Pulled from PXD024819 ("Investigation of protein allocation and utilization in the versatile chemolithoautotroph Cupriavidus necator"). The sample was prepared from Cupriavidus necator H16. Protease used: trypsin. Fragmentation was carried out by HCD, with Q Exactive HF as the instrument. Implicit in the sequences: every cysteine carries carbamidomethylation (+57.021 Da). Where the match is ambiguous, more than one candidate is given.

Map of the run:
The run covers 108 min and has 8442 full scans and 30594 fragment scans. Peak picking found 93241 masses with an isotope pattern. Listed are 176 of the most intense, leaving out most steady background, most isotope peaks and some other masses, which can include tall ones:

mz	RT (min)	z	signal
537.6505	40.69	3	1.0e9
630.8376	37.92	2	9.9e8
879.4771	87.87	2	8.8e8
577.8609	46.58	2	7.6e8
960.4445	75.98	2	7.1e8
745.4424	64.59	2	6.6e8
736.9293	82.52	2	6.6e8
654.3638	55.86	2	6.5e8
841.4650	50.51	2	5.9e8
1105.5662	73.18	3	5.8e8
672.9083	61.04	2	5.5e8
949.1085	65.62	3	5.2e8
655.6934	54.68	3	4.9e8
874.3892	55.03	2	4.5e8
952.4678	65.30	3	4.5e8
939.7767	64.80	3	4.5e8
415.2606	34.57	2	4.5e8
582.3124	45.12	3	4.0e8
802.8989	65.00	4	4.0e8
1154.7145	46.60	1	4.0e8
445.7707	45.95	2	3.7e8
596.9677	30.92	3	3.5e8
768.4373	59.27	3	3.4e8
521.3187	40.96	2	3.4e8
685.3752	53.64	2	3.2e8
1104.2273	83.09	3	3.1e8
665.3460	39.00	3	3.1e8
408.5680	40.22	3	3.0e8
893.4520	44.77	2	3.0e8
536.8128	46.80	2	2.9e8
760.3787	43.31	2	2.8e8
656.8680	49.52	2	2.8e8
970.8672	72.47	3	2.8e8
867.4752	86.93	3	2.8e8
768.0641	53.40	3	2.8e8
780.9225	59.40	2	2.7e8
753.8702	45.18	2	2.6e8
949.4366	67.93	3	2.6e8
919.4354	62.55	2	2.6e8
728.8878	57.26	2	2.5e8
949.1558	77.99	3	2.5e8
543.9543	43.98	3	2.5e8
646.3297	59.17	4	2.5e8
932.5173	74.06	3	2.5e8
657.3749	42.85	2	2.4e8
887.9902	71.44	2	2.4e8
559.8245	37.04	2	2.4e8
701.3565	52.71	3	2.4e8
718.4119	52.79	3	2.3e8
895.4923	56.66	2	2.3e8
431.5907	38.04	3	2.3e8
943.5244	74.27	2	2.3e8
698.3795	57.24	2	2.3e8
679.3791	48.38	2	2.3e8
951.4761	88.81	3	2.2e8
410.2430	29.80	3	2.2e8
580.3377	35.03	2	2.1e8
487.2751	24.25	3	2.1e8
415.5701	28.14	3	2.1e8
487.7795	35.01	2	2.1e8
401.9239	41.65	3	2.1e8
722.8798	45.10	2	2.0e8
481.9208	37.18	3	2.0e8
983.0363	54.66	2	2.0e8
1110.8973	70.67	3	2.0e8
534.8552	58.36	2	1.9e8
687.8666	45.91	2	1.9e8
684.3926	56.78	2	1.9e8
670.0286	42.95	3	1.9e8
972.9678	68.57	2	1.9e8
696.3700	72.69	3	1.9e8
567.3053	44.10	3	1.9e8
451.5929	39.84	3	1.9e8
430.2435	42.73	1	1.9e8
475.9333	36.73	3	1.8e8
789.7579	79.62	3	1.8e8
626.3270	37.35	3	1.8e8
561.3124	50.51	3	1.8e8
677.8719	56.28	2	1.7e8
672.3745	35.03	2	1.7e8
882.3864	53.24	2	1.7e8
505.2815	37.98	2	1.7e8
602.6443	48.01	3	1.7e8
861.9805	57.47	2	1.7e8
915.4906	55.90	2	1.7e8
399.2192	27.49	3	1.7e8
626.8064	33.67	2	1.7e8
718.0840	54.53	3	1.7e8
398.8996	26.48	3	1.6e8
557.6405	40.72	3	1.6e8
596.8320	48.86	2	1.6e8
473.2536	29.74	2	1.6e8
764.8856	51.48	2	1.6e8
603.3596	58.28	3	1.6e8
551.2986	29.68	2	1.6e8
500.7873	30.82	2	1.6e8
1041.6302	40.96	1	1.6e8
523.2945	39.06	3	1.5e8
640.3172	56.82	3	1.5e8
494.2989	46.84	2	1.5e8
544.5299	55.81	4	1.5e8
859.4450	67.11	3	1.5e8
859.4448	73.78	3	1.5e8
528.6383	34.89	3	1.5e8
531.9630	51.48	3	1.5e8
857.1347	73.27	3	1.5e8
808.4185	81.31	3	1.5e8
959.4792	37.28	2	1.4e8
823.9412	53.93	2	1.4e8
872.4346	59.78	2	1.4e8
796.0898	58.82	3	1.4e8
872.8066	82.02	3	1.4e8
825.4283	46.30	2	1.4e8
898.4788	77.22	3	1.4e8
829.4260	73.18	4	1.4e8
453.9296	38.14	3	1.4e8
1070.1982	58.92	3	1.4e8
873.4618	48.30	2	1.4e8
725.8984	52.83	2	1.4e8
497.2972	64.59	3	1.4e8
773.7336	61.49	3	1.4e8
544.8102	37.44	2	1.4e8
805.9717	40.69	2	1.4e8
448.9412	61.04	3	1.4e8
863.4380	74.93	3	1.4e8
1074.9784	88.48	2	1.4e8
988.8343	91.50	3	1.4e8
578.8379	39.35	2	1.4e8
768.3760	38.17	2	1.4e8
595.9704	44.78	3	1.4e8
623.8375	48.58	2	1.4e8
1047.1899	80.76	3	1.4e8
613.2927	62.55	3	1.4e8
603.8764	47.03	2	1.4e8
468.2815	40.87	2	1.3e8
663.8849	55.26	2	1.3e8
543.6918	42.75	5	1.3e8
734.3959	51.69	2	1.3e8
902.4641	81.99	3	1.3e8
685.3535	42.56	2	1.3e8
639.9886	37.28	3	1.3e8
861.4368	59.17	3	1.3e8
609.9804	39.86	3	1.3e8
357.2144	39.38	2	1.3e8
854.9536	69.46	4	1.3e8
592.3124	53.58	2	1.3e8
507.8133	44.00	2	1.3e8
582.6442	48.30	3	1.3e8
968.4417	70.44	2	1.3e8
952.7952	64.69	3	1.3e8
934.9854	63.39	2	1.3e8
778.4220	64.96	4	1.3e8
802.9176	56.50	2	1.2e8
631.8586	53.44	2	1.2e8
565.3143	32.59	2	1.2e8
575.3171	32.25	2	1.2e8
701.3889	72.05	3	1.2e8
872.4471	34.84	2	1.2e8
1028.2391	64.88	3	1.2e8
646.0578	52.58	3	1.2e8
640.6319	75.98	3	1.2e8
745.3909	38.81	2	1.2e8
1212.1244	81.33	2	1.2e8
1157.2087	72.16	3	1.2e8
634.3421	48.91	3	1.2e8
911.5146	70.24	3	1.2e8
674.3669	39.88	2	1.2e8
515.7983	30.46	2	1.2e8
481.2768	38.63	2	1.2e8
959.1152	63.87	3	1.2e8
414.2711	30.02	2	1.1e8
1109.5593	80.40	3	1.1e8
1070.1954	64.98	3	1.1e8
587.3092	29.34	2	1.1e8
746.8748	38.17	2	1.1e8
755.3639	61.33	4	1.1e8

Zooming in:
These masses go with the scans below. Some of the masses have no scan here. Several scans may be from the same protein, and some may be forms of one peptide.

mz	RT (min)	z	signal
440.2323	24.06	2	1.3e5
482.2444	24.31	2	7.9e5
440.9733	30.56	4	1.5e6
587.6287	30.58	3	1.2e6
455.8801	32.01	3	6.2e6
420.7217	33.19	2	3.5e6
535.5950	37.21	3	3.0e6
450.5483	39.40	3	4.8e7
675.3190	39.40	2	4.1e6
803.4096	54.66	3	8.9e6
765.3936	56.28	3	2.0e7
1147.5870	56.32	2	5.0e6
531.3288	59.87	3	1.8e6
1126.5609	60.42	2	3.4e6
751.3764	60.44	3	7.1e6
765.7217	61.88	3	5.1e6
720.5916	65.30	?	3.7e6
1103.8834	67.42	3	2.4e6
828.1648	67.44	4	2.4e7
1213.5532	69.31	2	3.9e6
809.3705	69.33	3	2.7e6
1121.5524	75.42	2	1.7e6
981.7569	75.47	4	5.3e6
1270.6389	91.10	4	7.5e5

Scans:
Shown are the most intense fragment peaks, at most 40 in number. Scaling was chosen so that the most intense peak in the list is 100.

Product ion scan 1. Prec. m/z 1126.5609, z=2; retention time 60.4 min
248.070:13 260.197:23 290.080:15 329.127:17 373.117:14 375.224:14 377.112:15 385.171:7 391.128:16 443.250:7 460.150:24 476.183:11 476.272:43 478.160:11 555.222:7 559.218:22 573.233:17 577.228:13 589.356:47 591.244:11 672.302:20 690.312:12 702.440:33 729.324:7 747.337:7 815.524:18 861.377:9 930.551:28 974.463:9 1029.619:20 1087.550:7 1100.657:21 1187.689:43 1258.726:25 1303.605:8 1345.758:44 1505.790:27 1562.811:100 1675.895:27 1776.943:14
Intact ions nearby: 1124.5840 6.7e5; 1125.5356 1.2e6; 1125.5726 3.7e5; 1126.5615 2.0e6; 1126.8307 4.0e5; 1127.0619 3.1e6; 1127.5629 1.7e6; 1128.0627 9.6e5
Sequence: VSCETLGCSASAVDIIITDIK, probability 99%
From: Tautomerase (H16_A2763, Q0K829)
Ions assigned: {"248.07": "internal-SC", "260.20": "y2", "290.08": "internal-CE", "329.13": "b3-H2O", "373.12": "internal-CET-H2O", "375.22": "y3", "377.11": "internal-SCE", "391.13": "internal-CET", "443.25": "internal-IITD", "476.18": "b4", "476.27": "y4", "478.16": "internal-SCET", "559.22": "b5-H2O", "577.23": "b5", "589.36": "y5", "672.30": "b6-H2O", "690.31": "b6", "702.44": "y6", "729.32": "b7-H2O", "747.34": "b7", "815.52": "y7", "930.55": "y8", "1029.62": "y9", "1100.66": "y10", "1187.69": "y11", "1258.73": "y12", "1345.76": "y13", "1505.79": "y14", "1562.81": "y15", "1675.90": "y16", "1776.94": "y17"}

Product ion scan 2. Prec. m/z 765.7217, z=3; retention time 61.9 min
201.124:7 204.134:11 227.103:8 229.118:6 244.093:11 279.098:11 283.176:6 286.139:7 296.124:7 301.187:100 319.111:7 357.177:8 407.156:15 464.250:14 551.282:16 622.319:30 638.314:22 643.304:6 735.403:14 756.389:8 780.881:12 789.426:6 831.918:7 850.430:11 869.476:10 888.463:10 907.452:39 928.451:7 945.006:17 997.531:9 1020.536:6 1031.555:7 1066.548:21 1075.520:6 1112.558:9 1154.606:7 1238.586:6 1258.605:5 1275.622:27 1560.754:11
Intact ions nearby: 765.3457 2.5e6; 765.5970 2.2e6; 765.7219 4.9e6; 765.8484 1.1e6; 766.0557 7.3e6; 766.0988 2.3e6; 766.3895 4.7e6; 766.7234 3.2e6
Sequence: YN(+0.98)QLLRIEEDLGDIASYPGK, probability 99%
From: Enolase (eno, Q0KCE2)
Ions assigned: {"201.12": "internal-DL-CO", "204.13": "y2", "229.12": "internal-DL", "244.09": "internal-N(+0.98)Q", "279.10": "b2", "283.18": "y3-H2O", "286.14": "internal-DLG", "301.19": "y3", "357.18": "internal-N(+0.98)QL", "407.16": "b3", "464.25": "y4", "551.28": "y5", "622.32": "y6", "638.31": "b10++", "735.40": "y7", "780.88": "b13++", "789.43": "b6", "831.92": "y15++", "850.43": "y8", "888.46": "y16++", "907.45": "y9", "945.01": "y17++", "1020.54": "y10", "1031.56": "b8", "1066.55": "y19++", "1258.61": "b10-NH3", "1275.62": "b10", "1560.75": "b13"}

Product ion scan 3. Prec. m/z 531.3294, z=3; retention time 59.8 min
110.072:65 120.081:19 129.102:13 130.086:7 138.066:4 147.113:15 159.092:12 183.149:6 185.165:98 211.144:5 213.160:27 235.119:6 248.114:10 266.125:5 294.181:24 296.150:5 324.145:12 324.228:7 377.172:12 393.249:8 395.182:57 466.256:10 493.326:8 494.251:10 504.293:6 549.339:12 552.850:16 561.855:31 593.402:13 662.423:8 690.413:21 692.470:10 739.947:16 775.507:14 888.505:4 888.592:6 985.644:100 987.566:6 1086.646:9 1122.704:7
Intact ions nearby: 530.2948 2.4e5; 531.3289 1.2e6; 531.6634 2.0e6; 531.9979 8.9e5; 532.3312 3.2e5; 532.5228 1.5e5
Sequence: IVAWHPILLGVVFK, probability 99%
From: 2-hydroxychromene-2-carboxylate isomerase (H16_A0173, Q0KF96)
Ions assigned: {"110.07": "imm. H", "120.08": "imm. F", "129.10": "y1-H2O", "130.09": "y1-NH3", "147.11": "y1", "159.09": "imm. W", "183.15": "internal-PI-CO", "185.17": "a2", "211.14": "internal-PI", "213.16": "b2", "235.12": "internal-HP", "294.18": "y2", "296.15": "internal-WH-CO", "324.15": "internal-WH", "324.23": "internal-PIL", "393.25": "y3", "395.18": "internal-AWH", "493.33": "y9++", "494.25": "internal-VAWH", "549.34": "y5", "561.86": "y10++", "593.40": "internal-PILLGV", "662.42": "y6", "690.41": "y12++", "739.95": "y13++", "775.51": "y7", "888.59": "y8", "985.64": "y9", "1122.70": "y10"}

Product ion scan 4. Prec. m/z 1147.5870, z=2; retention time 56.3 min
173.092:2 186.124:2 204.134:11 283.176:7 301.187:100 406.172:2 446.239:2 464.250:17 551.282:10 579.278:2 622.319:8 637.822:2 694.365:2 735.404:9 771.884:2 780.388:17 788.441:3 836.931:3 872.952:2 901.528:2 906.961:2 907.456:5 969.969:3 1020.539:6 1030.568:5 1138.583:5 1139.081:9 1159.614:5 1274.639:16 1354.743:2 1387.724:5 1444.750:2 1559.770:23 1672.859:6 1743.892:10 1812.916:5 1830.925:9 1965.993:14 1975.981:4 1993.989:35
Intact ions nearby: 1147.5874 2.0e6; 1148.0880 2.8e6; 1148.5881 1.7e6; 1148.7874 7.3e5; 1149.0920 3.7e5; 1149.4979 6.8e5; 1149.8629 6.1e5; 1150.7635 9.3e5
Compared with scan 2, the neutral mass is about 0.98 Da lighter. The peaks in common include that scan's y2, y3, y4, y5, y6, y7, y9 and y10. Moved by the same mass, divided by the ion's charge: that scan's b3 to 406.17, b6 to 788.44, b8 to 1030.57, b10 to 1274.64, b10++ to 637.82.
Sequence: YNQLLRIEEDLGDIASYPGK, probability 99%
From: Enolase (eno, Q0KCE2)
Ions assigned: {"186.12": "y2-H2O", "204.13": "y2", "283.18": "y3-H2O", "301.19": "y3", "406.17": "b3", "446.24": "y4-H2O", "464.25": "y4", "551.28": "y5", "622.32": "y6", "637.82": "b10++", "694.37": "b11++", "735.40": "y7", "780.39": "b13++", "788.44": "b6", "836.93": "b14++", "901.53": "b7", "906.96": "b16-H2O++", "907.46": "y9", "1020.54": "y10", "1030.57": "b8", "1138.58": "precursor-H2O++", "1139.08": "precursor-NH3++", "1159.61": "b9", "1274.64": "b10", "1387.72": "b11", "1444.75": "b12", "1559.77": "b13", "1672.86": "b14", "1743.89": "b15", "1812.92": "b16-H2O", "1830.93": "b16", "1965.99": "a17", "1975.98": "b17-H2O", "1993.99": "b17"}

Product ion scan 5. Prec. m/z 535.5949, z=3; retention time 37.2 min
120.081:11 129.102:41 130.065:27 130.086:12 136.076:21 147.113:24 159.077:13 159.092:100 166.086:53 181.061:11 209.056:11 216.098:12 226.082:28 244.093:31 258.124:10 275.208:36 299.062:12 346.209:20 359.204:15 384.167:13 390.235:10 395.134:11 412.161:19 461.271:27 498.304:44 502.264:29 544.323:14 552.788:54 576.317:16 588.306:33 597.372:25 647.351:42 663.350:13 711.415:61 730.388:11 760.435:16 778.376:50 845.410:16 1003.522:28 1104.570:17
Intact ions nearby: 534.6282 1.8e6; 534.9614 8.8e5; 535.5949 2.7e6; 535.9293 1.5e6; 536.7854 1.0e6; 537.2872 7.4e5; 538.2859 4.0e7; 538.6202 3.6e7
Sequence: ENWATGGELWADKK, probability 99%
From: Tautomerase (H16_A2763, Q0K829)
Ions assigned: {"129.10": "y1-H2O", "130.09": "y1-NH3", "147.11": "y1", "159.08": "internal-TG", "159.09": "imm. W", "216.10": "a2", "226.08": "b2-H2O", "244.09": "b2", "258.12": "internal-WA", "275.21": "y2", "390.24": "y3", "412.16": "b3-H2O", "461.27": "y4", "502.26": "y9++", "552.79": "y10++", "588.31": "y11++", "647.35": "y5", "760.44": "y6", "1003.52": "y9", "1104.57": "y10"}

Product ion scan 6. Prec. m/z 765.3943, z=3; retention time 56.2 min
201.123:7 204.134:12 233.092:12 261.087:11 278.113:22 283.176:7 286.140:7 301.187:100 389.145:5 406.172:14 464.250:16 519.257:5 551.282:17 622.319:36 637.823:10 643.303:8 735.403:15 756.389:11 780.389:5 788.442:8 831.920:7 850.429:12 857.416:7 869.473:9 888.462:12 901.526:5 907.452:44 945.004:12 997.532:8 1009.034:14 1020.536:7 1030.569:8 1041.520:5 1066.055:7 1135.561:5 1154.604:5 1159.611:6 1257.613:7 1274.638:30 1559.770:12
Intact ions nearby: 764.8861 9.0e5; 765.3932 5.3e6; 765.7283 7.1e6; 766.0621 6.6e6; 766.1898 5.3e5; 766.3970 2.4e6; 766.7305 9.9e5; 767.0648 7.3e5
The same neutral mass as scan 4, at another charge and at about the same time. The peaks in common include scan 4's y2, y3, y4, y5, y6, y7, y9 and y10.
Sequence: YNQLLRIEEDLGDIASYPGK, probability 99%
From: Enolase (eno, Q0KCE2)
Ions assigned: {"204.13": "y2", "261.09": "b2-NH3", "278.11": "b2", "283.18": "y3-H2O", "286.14": "internal-DLG", "301.19": "y3", "389.15": "b3-NH3", "406.17": "b3", "464.25": "y4", "519.26": "b4", "551.28": "y5", "622.32": "y6", "637.82": "b10++", "735.40": "y7", "780.39": "b13++", "788.44": "b6", "831.92": "y15++", "850.43": "y8", "888.46": "y16++", "901.53": "b7", "907.45": "y9", "945.00": "y17++", "1009.03": "y18++", "1020.54": "y10", "1030.57": "b8", "1066.06": "y19++", "1135.56": "y11", "1159.61": "b9", "1257.61": "b10-NH3", "1274.64": "b10", "1559.77": "b13"}

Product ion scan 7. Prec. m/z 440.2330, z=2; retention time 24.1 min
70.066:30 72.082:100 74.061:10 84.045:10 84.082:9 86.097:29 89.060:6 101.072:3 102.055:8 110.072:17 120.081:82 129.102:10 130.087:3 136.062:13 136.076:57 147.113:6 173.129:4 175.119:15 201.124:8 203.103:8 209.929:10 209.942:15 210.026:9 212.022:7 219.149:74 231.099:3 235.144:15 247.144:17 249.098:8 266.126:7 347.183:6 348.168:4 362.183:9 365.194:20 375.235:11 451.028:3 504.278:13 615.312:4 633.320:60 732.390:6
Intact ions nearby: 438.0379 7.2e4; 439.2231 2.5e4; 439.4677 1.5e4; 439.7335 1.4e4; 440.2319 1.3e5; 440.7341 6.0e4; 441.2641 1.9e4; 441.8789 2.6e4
Sequence: FVEEVTR, probability 99%
From: Tautomerase (H16_A2763, Q0K829)
Ions assigned: {"72.08": "imm. V", "74.06": "imm. T", "84.05": "imm. E-H2O", "102.06": "imm. E", "120.08": "imm. F", "173.13": "internal-VT-CO", "175.12": "y1", "201.12": "internal-VT", "219.15": "a2", "247.14": "b2", "375.24": "y3", "504.28": "y4", "615.31": "y5-H2O", "633.32": "y5", "732.39": "y6"}

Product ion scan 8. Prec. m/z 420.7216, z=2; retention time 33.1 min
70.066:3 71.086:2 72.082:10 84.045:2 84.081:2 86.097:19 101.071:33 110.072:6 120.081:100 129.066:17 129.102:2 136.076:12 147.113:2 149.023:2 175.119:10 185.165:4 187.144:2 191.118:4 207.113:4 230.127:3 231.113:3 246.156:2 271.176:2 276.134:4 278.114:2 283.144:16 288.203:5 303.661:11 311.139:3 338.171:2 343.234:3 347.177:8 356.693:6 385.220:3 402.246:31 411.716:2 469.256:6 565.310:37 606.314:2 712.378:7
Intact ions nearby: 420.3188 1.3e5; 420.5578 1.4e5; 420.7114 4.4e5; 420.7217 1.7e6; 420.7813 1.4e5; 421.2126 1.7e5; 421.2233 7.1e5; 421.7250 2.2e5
Sequence: GAFYNLR, probability 99%
From: Enolase (eno, Q0KCE2)
Ions assigned: {"86.10": "imm. L/I", "101.07": "a2", "120.08": "imm. F", "129.07": "b2", "136.08": "imm. Y", "175.12": "y1", "271.18": "y2-NH3", "276.13": "b3", "278.11": "internal-YN", "283.14": "internal-FY-CO", "288.20": "y2", "311.14": "internal-FY", "356.69": "y5++", "385.22": "y3-NH3", "402.25": "y3", "411.72": "precursor-H2O++", "565.31": "y4", "712.38": "y5"}

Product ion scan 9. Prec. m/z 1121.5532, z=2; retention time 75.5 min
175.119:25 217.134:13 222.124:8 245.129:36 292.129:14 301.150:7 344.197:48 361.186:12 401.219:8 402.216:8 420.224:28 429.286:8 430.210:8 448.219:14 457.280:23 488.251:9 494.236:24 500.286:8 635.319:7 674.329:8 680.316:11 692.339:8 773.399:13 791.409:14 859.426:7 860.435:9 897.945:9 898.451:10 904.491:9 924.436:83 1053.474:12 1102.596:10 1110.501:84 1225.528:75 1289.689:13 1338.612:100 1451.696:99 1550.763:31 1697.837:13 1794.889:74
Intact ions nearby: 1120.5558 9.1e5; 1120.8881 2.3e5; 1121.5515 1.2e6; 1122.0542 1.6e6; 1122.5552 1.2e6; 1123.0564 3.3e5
Sequence: GVFGSPFVIIDGEPFWGFDR, probability 99%
From: 2-hydroxychromene-2-carboxylate isomerase (H16_A0173, Q0KF96)
Ions assigned: {"175.12": "y1", "217.13": "internal-PF-CO", "245.13": "internal-PF", "292.13": "internal-FGS", "344.20": "internal-PFV", "361.19": "b4", "420.22": "a5", "430.21": "b5-H2O", "448.22": "b5", "457.28": "internal-PFVI", "494.24": "y4", "674.33": "b7-H2O", "680.32": "y5", "692.34": "b7", "773.40": "b8-H2O", "791.41": "b8", "897.95": "y15++", "898.45": "y15++ M+1", "904.49": "b9", "924.44": "y7", "1053.47": "y8", "1110.50": "y9", "1225.53": "y10", "1338.61": "y11", "1451.70": "y12", "1550.76": "y13", "1697.84": "y14", "1794.89": "y15"}

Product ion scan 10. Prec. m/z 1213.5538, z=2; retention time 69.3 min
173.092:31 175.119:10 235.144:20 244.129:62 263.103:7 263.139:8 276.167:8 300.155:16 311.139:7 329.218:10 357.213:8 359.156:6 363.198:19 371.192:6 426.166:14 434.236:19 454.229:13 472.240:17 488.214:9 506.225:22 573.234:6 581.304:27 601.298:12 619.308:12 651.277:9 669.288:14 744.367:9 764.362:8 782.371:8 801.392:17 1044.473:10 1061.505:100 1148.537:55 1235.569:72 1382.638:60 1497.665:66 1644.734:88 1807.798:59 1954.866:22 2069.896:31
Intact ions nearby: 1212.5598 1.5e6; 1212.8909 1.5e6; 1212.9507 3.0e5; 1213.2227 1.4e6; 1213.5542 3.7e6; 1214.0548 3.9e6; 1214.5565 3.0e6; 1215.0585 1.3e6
Sequence: TAAIDFYFDFSSPYGYFASTR, probability 99%
From: 2-hydroxychromene-2-carboxylate isomerase (H16_A0173, Q0KF96)
Ions assigned: {"173.09": "b2", "175.12": "y1", "244.13": "b3", "263.10": "internal-DF", "276.17": "y2", "300.16": "internal-AID", "311.14": "internal-FY", "329.22": "a4", "357.21": "b4", "363.20": "y3", "371.19": "internal-AAID", "426.17": "internal-DFY", "434.24": "y4", "454.23": "b5-H2O", "472.24": "b5", "573.23": "internal-DFYF", "581.30": "y5", "601.30": "b6-H2O", "619.31": "b6", "744.37": "y6", "764.36": "b7-H2O", "782.37": "b7", "801.39": "y7", "1044.47": "b9", "1061.51": "y9", "1148.54": "y10", "1235.57": "y11", "1382.64": "y12", "1497.67": "y13", "1644.73": "y14", "1807.80": "y15", "1954.87": "y16", "2069.90": "y17"}

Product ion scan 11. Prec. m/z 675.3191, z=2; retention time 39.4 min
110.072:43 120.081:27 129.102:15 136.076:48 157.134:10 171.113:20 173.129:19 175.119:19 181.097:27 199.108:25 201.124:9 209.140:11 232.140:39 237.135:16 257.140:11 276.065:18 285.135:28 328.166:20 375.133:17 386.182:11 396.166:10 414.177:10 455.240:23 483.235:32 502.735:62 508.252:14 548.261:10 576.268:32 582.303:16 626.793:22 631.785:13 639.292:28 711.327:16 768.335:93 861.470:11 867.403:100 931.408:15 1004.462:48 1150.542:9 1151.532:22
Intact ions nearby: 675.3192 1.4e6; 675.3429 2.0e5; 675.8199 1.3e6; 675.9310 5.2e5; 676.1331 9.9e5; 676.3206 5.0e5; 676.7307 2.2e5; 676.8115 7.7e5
Sequence: PTFHVEMFEGR, probability 99%
From: Tautomerase (H16_A2763, Q0K829)
Ions assigned: {"110.07": "imm. H", "120.08": "imm. F", "171.11": "a2", "175.12": "y1", "181.10": "b2-H2O", "199.11": "b2", "209.14": "internal-HV-CO", "232.14": "y2", "237.14": "internal-HV", "257.14": "internal-FH-CO", "285.14": "internal-FH", "328.17": "b3-H2O", "386.18": "internal-TFH", "455.24": "a4", "483.24": "b4", "502.74": "y8++", "508.25": "y4", "576.27": "y9++", "582.30": "b5", "626.79": "y10++", "639.29": "y5", "768.34": "y6", "867.40": "y7", "1004.46": "y8", "1151.53": "y9"}

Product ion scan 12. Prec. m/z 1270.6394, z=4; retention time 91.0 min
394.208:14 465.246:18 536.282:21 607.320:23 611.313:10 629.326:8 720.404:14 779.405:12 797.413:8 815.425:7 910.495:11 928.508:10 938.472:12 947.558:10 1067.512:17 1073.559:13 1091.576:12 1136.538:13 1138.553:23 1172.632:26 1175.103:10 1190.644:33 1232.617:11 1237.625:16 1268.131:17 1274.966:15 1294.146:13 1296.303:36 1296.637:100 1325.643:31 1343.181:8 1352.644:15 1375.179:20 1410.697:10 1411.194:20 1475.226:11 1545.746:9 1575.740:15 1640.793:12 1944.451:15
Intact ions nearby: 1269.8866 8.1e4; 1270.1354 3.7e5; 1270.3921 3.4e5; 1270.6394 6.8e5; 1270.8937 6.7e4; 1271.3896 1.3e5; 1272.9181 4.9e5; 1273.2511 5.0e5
Sequence: no confident match

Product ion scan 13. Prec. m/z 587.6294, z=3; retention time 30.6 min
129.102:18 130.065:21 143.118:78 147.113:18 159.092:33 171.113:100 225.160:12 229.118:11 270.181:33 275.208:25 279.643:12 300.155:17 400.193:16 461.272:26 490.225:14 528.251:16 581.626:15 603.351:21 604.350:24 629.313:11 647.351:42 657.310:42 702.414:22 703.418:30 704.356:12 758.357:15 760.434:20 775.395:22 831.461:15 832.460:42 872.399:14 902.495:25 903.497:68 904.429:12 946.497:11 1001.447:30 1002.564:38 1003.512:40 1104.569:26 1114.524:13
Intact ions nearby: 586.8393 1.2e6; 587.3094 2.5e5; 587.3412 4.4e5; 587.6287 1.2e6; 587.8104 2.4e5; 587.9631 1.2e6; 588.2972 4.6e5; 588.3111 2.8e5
Compared with scan 5, this peptide measures about 156.10 Da heavier. Recurring here: scan 5's y1, y2, y4, y5, y6, y9 and y10. Shifted by that mass: scan 5's b2 to 400.19 (b3 here).
Sequence: RENWATGGELWADKK, probability 99%
From: Tautomerase (H16_A2763, Q0K829)
Ions assigned: {"129.10": "y1-H2O", "147.11": "y1", "159.09": "imm. W", "275.21": "y2", "300.16": "internal-GEL", "400.19": "b3", "461.27": "y4", "581.63": "precursor-H2O+++", "629.31": "a5", "647.35": "y5", "657.31": "b5", "758.36": "b6", "760.43": "y6", "872.40": "b8", "946.50": "y8", "1001.45": "b9", "1003.51": "y9", "1104.57": "y10", "1114.52": "b10"}

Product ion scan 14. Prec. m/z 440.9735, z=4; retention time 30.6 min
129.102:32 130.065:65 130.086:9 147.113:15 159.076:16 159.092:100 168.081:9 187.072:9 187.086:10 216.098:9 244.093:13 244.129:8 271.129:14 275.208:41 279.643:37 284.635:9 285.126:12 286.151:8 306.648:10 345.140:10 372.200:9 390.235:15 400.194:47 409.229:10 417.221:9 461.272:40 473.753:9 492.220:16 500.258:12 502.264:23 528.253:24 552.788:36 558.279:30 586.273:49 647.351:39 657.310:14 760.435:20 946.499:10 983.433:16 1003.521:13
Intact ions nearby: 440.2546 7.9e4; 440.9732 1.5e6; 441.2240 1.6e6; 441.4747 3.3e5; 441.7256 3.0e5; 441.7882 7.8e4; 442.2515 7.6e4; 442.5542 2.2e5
The same neutral mass as scan 13, in a different charge state and at about the same time. Shared peaks include that scan's b5, y1, y2, y4, y5, y6, y8 and y9.
Sequence: RENWATGGELWADKK, probability 99%
From: Tautomerase (H16_A2763, Q0K829)
Ions assigned: {"129.10": "y1-H2O", "130.09": "y1-NH3", "147.11": "y1", "159.08": "internal-TG", "159.09": "imm. W", "187.07": "internal-GE", "216.10": "internal-TGG", "244.09": "internal-EN", "244.13": "internal-DK", "275.21": "y2", "284.64": "b4-H2O++", "285.13": "b4-NH3++", "286.15": "b2", "345.14": "internal-TGGE", "372.20": "a3", "390.24": "y3", "400.19": "b3", "461.27": "y4", "473.75": "y8++", "492.22": "b9-H2O++", "502.26": "y9++", "552.79": "y10++", "558.28": "a4", "586.27": "b4", "647.35": "y5", "657.31": "b5", "760.44": "y6", "946.50": "y8", "983.43": "b9-H2O", "1003.52": "y9"}

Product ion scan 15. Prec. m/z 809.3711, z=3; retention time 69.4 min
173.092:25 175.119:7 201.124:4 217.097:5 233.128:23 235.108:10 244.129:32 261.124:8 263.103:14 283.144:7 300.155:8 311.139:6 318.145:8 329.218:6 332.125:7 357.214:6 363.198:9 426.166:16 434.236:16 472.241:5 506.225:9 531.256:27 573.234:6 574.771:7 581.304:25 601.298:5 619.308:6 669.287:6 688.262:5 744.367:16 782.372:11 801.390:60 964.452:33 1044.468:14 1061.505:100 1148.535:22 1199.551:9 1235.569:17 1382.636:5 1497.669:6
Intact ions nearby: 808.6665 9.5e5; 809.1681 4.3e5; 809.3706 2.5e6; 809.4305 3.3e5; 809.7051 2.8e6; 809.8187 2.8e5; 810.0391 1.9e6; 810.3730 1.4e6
The same neutral mass as scan 10, at another charge and at about the same time. The peaks in common include that scan's y5, y6, y7, y9, y10, y11, y12 and y13.
Sequence: TAAIDFYFDFSSPYGYFASTR, probability 99%
From: 2-hydroxychromene-2-carboxylate isomerase (H16_A0173, Q0KF96)
Ions assigned: {"173.09": "b2", "175.12": "y1", "217.10": "internal-FS-H2O", "233.13": "internal-PY-CO", "235.11": "internal-FS", "244.13": "b3", "261.12": "internal-PY", "263.10": "internal-DF", "283.14": "internal-FY-CO", "300.16": "internal-AID", "311.14": "internal-FY", "318.15": "internal-PYG", "329.22": "a4", "357.21": "b4", "363.20": "y3", "426.17": "internal-DFY", "434.24": "y4", "472.24": "b5", "531.26": "y9++", "573.23": "internal-DFYF", "574.77": "y10++", "581.30": "y5", "601.30": "b6-H2O", "619.31": "b6", "744.37": "y6", "782.37": "b7", "801.39": "y7", "964.45": "y8", "1044.47": "b9", "1061.51": "y9", "1148.54": "y10", "1235.57": "y11", "1382.64": "y12", "1497.67": "y13"}

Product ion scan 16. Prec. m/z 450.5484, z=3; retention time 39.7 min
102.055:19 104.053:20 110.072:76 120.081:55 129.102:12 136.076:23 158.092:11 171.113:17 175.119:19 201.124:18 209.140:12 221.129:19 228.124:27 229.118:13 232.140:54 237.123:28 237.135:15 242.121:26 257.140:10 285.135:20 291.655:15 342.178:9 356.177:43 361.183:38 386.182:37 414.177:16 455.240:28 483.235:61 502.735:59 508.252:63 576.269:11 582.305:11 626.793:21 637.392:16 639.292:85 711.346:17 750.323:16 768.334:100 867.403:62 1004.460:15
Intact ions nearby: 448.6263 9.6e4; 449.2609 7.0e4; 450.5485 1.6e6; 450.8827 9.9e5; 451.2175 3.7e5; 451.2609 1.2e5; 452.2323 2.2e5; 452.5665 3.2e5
The same neutral mass as scan 11, in a different charge state and at about the same time. Shared peaks include scan 11's y4, y5, y6, y7, y8, y8++, y9++ and y10++.
Sequence: PTFHVEMFEGR, probability 99%
From: Tautomerase (H16_A2763, Q0K829)
Ions assigned: {"102.06": "imm. E", "104.05": "imm. M", "110.07": "imm. H", "120.08": "imm. F", "158.09": "y1-NH3", "171.11": "a2", "175.12": "y1", "201.12": "internal-VE-CO", "209.14": "internal-HV-CO", "229.12": "internal-VE", "232.14": "y2", "237.14": "internal-HV", "242.12": "b4++", "257.14": "internal-FH-CO", "285.14": "internal-FH", "291.66": "b5++", "356.18": "b6++", "361.18": "y3", "386.18": "internal-TFH", "455.24": "a4", "483.24": "b4", "502.74": "y8++", "508.25": "y4", "576.27": "y9++", "582.31": "b5", "626.79": "y10++", "639.29": "y5", "711.35": "b6", "750.32": "y6-H2O", "768.33": "y6", "867.40": "y7", "1004.46": "y8"}

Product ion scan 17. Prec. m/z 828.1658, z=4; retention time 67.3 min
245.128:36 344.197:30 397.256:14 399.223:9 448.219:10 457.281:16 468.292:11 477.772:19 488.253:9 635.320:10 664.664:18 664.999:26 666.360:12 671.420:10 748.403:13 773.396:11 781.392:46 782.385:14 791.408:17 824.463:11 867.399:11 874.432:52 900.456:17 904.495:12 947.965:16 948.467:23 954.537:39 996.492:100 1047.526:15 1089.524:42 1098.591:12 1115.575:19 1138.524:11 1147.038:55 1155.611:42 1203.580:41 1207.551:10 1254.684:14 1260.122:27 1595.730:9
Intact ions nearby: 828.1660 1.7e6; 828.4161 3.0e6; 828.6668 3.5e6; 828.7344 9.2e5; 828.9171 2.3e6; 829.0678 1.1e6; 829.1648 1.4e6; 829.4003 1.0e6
Compared with scan 9, the neutral mass is about 1067.54 Da heavier. The peaks in common include scan 9's b5, b8 and b9.
Sequence: GVFGSPFVIIDGEPFWGFDRFDQVEAHLK, probability 90%
From: 2-hydroxychromene-2-carboxylate isomerase (H16_A0173, Q0KF96)
Ions assigned: {"245.13": "internal-PF", "344.20": "internal-PFV", "397.26": "y3", "399.22": "internal-IIDG", "448.22": "b5", "457.28": "internal-PFVI", "468.29": "y4", "664.66": "y16+++", "665.00": "y16+++ M+1", "773.40": "b8-H2O", "781.39": "y13++", "791.41": "b8", "824.46": "y7", "874.43": "y14++", "904.50": "b9", "947.97": "y15++", "948.47": "y15++ M+1", "996.49": "y16++", "1089.52": "y18++", "1138.52": "y19-NH3++", "1147.04": "y19++", "1203.58": "y20++", "1260.12": "y21++"}

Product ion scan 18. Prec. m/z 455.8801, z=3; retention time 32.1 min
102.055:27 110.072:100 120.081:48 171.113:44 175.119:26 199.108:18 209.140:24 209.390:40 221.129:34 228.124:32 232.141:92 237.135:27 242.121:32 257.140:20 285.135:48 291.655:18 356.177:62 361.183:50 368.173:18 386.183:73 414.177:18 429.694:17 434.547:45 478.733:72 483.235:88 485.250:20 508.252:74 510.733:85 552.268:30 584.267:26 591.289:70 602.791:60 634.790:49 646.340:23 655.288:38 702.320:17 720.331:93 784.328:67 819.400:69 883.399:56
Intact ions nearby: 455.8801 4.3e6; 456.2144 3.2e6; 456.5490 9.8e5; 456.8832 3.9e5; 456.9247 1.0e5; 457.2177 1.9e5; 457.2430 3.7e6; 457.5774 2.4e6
Against scan 11, the neutral mass is about 15.99 Da heavier. The peaks in common include that scan's b2, b4, y1, y2 and y4. Moved by the same mass, divided by the ion's charge: scan 11's y5 to 655.29, y6 to 784.33, y7 to 883.40, y8++ to 510.73, y9++ to 584.27.
Sequence: PTFHVEM(+15.99)FEGR, probability 99%
From: Tautomerase (H16_A2763, Q0K829)
Ions assigned: {"102.06": "imm. E", "110.07": "imm. H", "120.08": "imm. F", "171.11": "a2", "175.12": "y1", "199.11": "b2", "209.14": "internal-HV-CO", "232.14": "y2", "237.14": "internal-HV", "242.12": "b4++", "257.14": "internal-FH-CO", "285.14": "internal-FH", "291.66": "b5++", "356.18": "b6++", "361.18": "y3", "368.17": "internal-TFH-H2O", "386.18": "internal-TFH", "429.69": "b7++", "434.55": "precursor-CH4SO+++", "478.73": "y8-CH4SO++", "483.24": "b4", "485.25": "internal-TFHV", "508.25": "y4", "510.73": "y8++", "552.27": "y9-CH4SO++", "584.27": "y9++", "591.29": "y5-CH4SO", "602.79": "y10-CH4SO++", "634.79": "y10++", "655.29": "y5", "720.33": "y6-CH4SO", "784.33": "y6", "819.40": "y7-CH4SO", "883.40": "y7"}

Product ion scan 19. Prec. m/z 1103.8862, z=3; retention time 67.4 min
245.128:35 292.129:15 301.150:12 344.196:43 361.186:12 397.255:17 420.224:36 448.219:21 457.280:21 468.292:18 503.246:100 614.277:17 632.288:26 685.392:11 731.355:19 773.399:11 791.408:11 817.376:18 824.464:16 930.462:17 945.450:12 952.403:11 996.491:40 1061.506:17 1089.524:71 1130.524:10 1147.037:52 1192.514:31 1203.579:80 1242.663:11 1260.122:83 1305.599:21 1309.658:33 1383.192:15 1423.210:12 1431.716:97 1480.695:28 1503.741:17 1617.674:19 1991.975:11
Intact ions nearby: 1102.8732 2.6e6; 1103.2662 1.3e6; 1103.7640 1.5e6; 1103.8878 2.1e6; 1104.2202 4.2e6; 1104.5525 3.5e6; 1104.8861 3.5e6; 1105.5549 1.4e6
Same neutral mass as scan 17, at another charge and at about the same time. Recurring here: scan 17's y3, y4, y7, y16++, y18++, y19++, y20++ and y21++.
Sequence: GVFGSPFVIIDGEPFWGFDRFDQVEAHLK, probability 99%
From: 2-hydroxychromene-2-carboxylate isomerase (H16_A0173, Q0KF96)
Ions assigned: {"245.13": "internal-PF", "292.13": "internal-FGS", "344.20": "internal-PFV", "361.19": "b4", "397.26": "y3", "420.22": "a5", "448.22": "b5", "457.28": "internal-PFVI", "468.29": "y4", "685.39": "internal-PFVIID", "773.40": "b8-H2O", "791.41": "b8", "824.46": "y7", "996.49": "y16++", "1089.52": "y18++", "1147.04": "y19++", "1203.58": "y20++", "1242.66": "y10", "1260.12": "y21++", "1309.66": "y22++", "1383.19": "y23++", "1423.21": "y24-NH3++", "1431.72": "y24++", "1503.74": "y26++", "1991.98": "y16"}

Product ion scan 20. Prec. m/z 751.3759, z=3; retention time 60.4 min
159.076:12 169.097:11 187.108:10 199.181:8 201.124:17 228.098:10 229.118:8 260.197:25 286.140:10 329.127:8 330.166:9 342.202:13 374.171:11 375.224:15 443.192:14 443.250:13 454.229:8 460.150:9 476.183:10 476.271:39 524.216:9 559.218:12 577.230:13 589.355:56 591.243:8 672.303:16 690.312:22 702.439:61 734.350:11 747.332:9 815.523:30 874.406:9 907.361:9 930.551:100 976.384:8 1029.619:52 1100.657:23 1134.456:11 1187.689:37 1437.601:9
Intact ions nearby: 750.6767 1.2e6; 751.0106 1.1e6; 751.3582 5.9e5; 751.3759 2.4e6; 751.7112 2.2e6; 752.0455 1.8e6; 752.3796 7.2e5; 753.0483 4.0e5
Same neutral mass as scan 1, in a different charge state and at about the same time. The peaks in common include that scan's y4, y5, y6, y7, y8, y9, y10 and y11.
Sequence: VSCETLGCSASAVDIIITDIK, probability 99%
From: Tautomerase (H16_A2763, Q0K829)
Ions assigned: {"159.08": "internal-SA", "169.10": "b2-H2O", "187.11": "b2", "201.12": "internal-DI-CO", "229.12": "internal-DI", "260.20": "y2", "286.14": "internal-AVD", "329.13": "b3-H2O", "330.17": "internal-ITD", "342.20": "internal-DII", "375.22": "y3", "443.25": "internal-IITD", "476.18": "b4", "476.27": "y4", "559.22": "b5-H2O", "577.23": "b5", "589.36": "y5", "672.30": "b6-H2O", "690.31": "b6", "702.44": "y6", "747.33": "b7", "815.52": "y7", "907.36": "b8", "930.55": "y8", "976.38": "b9-H2O", "1029.62": "y9", "1100.66": "y10", "1134.46": "b11-H2O", "1187.69": "y11", "1437.60": "b14"}

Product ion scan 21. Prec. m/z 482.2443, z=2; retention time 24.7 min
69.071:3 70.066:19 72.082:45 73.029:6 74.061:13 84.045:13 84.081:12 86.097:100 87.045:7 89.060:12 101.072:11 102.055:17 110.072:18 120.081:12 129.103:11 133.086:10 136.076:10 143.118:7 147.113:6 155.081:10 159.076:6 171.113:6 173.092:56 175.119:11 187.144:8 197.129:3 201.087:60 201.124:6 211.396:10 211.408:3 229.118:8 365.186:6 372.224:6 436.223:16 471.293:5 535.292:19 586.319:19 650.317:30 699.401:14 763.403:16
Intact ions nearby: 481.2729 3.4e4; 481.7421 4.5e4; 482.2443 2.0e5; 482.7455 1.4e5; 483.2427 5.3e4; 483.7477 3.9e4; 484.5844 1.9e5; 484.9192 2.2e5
Sequence: AEIDVAM(+15.99)AK, probability 99%
From: 2-hydroxychromene-2-carboxylate isomerase (H16_A0173, Q0KF96)
Ions assigned: {"72.08": "imm. V", "84.05": "imm. E-H2O", "84.08": "imm. K-NH3", "86.10": "imm. L/I", "102.06": "imm. E", "129.10": "y1-H2O", "143.12": "internal-VA-CO", "147.11": "y1", "171.11": "internal-VA", "173.09": "a2", "201.09": "b2", "201.12": "y2-NH3", "229.12": "internal-ID", "365.19": "y3", "372.22": "y4-CH4SO", "436.22": "y4", "471.29": "y5-CH4SO", "535.29": "y5", "586.32": "y6-CH4SO", "650.32": "y6", "699.40": "y7-CH4SO", "763.40": "y7"}

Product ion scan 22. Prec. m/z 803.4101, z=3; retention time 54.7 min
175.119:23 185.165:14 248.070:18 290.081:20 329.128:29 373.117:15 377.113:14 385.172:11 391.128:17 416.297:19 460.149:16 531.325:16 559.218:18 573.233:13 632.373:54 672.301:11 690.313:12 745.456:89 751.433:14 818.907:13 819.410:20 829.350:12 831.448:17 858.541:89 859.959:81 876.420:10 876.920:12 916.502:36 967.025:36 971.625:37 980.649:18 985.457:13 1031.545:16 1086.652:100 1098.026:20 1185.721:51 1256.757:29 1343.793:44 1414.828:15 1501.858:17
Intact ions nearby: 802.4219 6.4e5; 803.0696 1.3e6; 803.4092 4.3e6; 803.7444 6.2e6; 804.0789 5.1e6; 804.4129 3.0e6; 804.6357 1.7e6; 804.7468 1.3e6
Relative to scan 1, this peptide measures about 156.10 Da heavier. Shared peaks include scan 1's b6. Shifted by that mass: that scan's y2 to 416.30 (y3 here), y3 to 531.33 (y4 here), y4 to 632.37 (y5 here), y5 to 745.46 (y6 here), y6 to 858.54 (y7 here).
Sequence: VSCETLGCSASAVDIIITDIKR, probability 99%
From: Tautomerase (H16_A2763, Q0K829)
Ions assigned: {"175.12": "y1", "248.07": "internal-SC", "290.08": "internal-CE", "329.13": "b3-H2O", "373.12": "internal-CET-H2O", "377.11": "internal-SCE", "391.13": "internal-CET", "416.30": "y3", "531.33": "y4", "559.22": "b5-H2O", "632.37": "y5", "672.30": "b6-H2O", "690.31": "b6", "745.46": "y6", "751.43": "y14++", "831.45": "y15++", "858.54": "y7", "859.96": "y16++", "916.50": "y17++", "967.03": "y18++", "971.63": "y8", "1031.55": "y19++", "1086.65": "y9", "1185.72": "y10", "1256.76": "y11", "1343.79": "y12", "1414.83": "y13", "1501.86": "y14"}

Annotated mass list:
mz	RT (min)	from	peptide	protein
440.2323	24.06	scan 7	FVEEVTR	Tautomerase (Q0K829)
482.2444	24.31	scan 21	AEIDVAM(+15.99)AK	2-hydroxychromene-2-carboxylate isomerase (Q0KF96)
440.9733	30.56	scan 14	RENWATGGELWADKK	Tautomerase (Q0K829)
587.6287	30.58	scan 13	RENWATGGELWADKK	Tautomerase (Q0K829)
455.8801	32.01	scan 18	PTFHVEM(+15.99)FEGR	Tautomerase (Q0K829)
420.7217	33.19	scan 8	GAFYNLR	eno
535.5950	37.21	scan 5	ENWATGGELWADKK	Tautomerase (Q0K829)
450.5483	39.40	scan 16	PTFHVEMFEGR	Tautomerase (Q0K829)
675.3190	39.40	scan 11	PTFHVEMFEGR	Tautomerase (Q0K829)
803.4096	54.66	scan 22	VSCETLGCSASAVDIIITDIKR	Tautomerase (Q0K829)
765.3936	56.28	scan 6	YNQLLRIEEDLGDIASYPGK	eno
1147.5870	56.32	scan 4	YNQLLRIEEDLGDIASYPGK	eno
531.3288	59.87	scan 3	IVAWHPILLGVVFK	2-hydroxychromene-2-carboxylate isomerase (Q0KF96)
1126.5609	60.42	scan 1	VSCETLGCSASAVDIIITDIK	Tautomerase (Q0K829)
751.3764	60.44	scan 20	VSCETLGCSASAVDIIITDIK	Tautomerase (Q0K829)
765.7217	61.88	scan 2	YN(+0.98)QLLRIEEDLGDIASYPGK	eno
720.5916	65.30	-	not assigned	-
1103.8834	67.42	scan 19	GVFGSPFVIIDGEPFWGFDRFDQVEAHLK	2-hydroxychromene-2-carboxylate isomerase (Q0KF96)
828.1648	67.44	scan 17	GVFGSPFVIIDGEPFWGFDRFDQVEAHLK	2-hydroxychromene-2-carboxylate isomerase (Q0KF96)
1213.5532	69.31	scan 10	TAAIDFYFDFSSPYGYFASTR	2-hydroxychromene-2-carboxylate isomerase (Q0KF96)
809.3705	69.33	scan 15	TAAIDFYFDFSSPYGYFASTR	2-hydroxychromene-2-carboxylate isomerase (Q0KF96)
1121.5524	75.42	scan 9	GVFGSPFVIIDGEPFWGFDR	2-hydroxychromene-2-carboxylate isomerase (Q0KF96)
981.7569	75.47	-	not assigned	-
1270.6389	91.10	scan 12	not assigned	-

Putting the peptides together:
- Scans 1, 5, 7, 11, 13, 14, 16, 18, 20 and 22: 6 peptides of Tautomerase (H16_A2763, Q0K829). These scans cover residues 2-12 and 20-62 of its 62 residues.
- Scans 2, 4, 6 and 8: 2 peptides of Enolase (eno, Q0KCE2). These scans cover residues 403-429 of its 429 residues.
- Scans 3, 9, 10, 15, 17, 19 and 21: 5 peptides of 2-hydroxychromene-2-carboxylate isomerase (H16_A0173, Q0KF96). These scans cover residues 2-22, 33-46 and 160-197 of its 218 residues.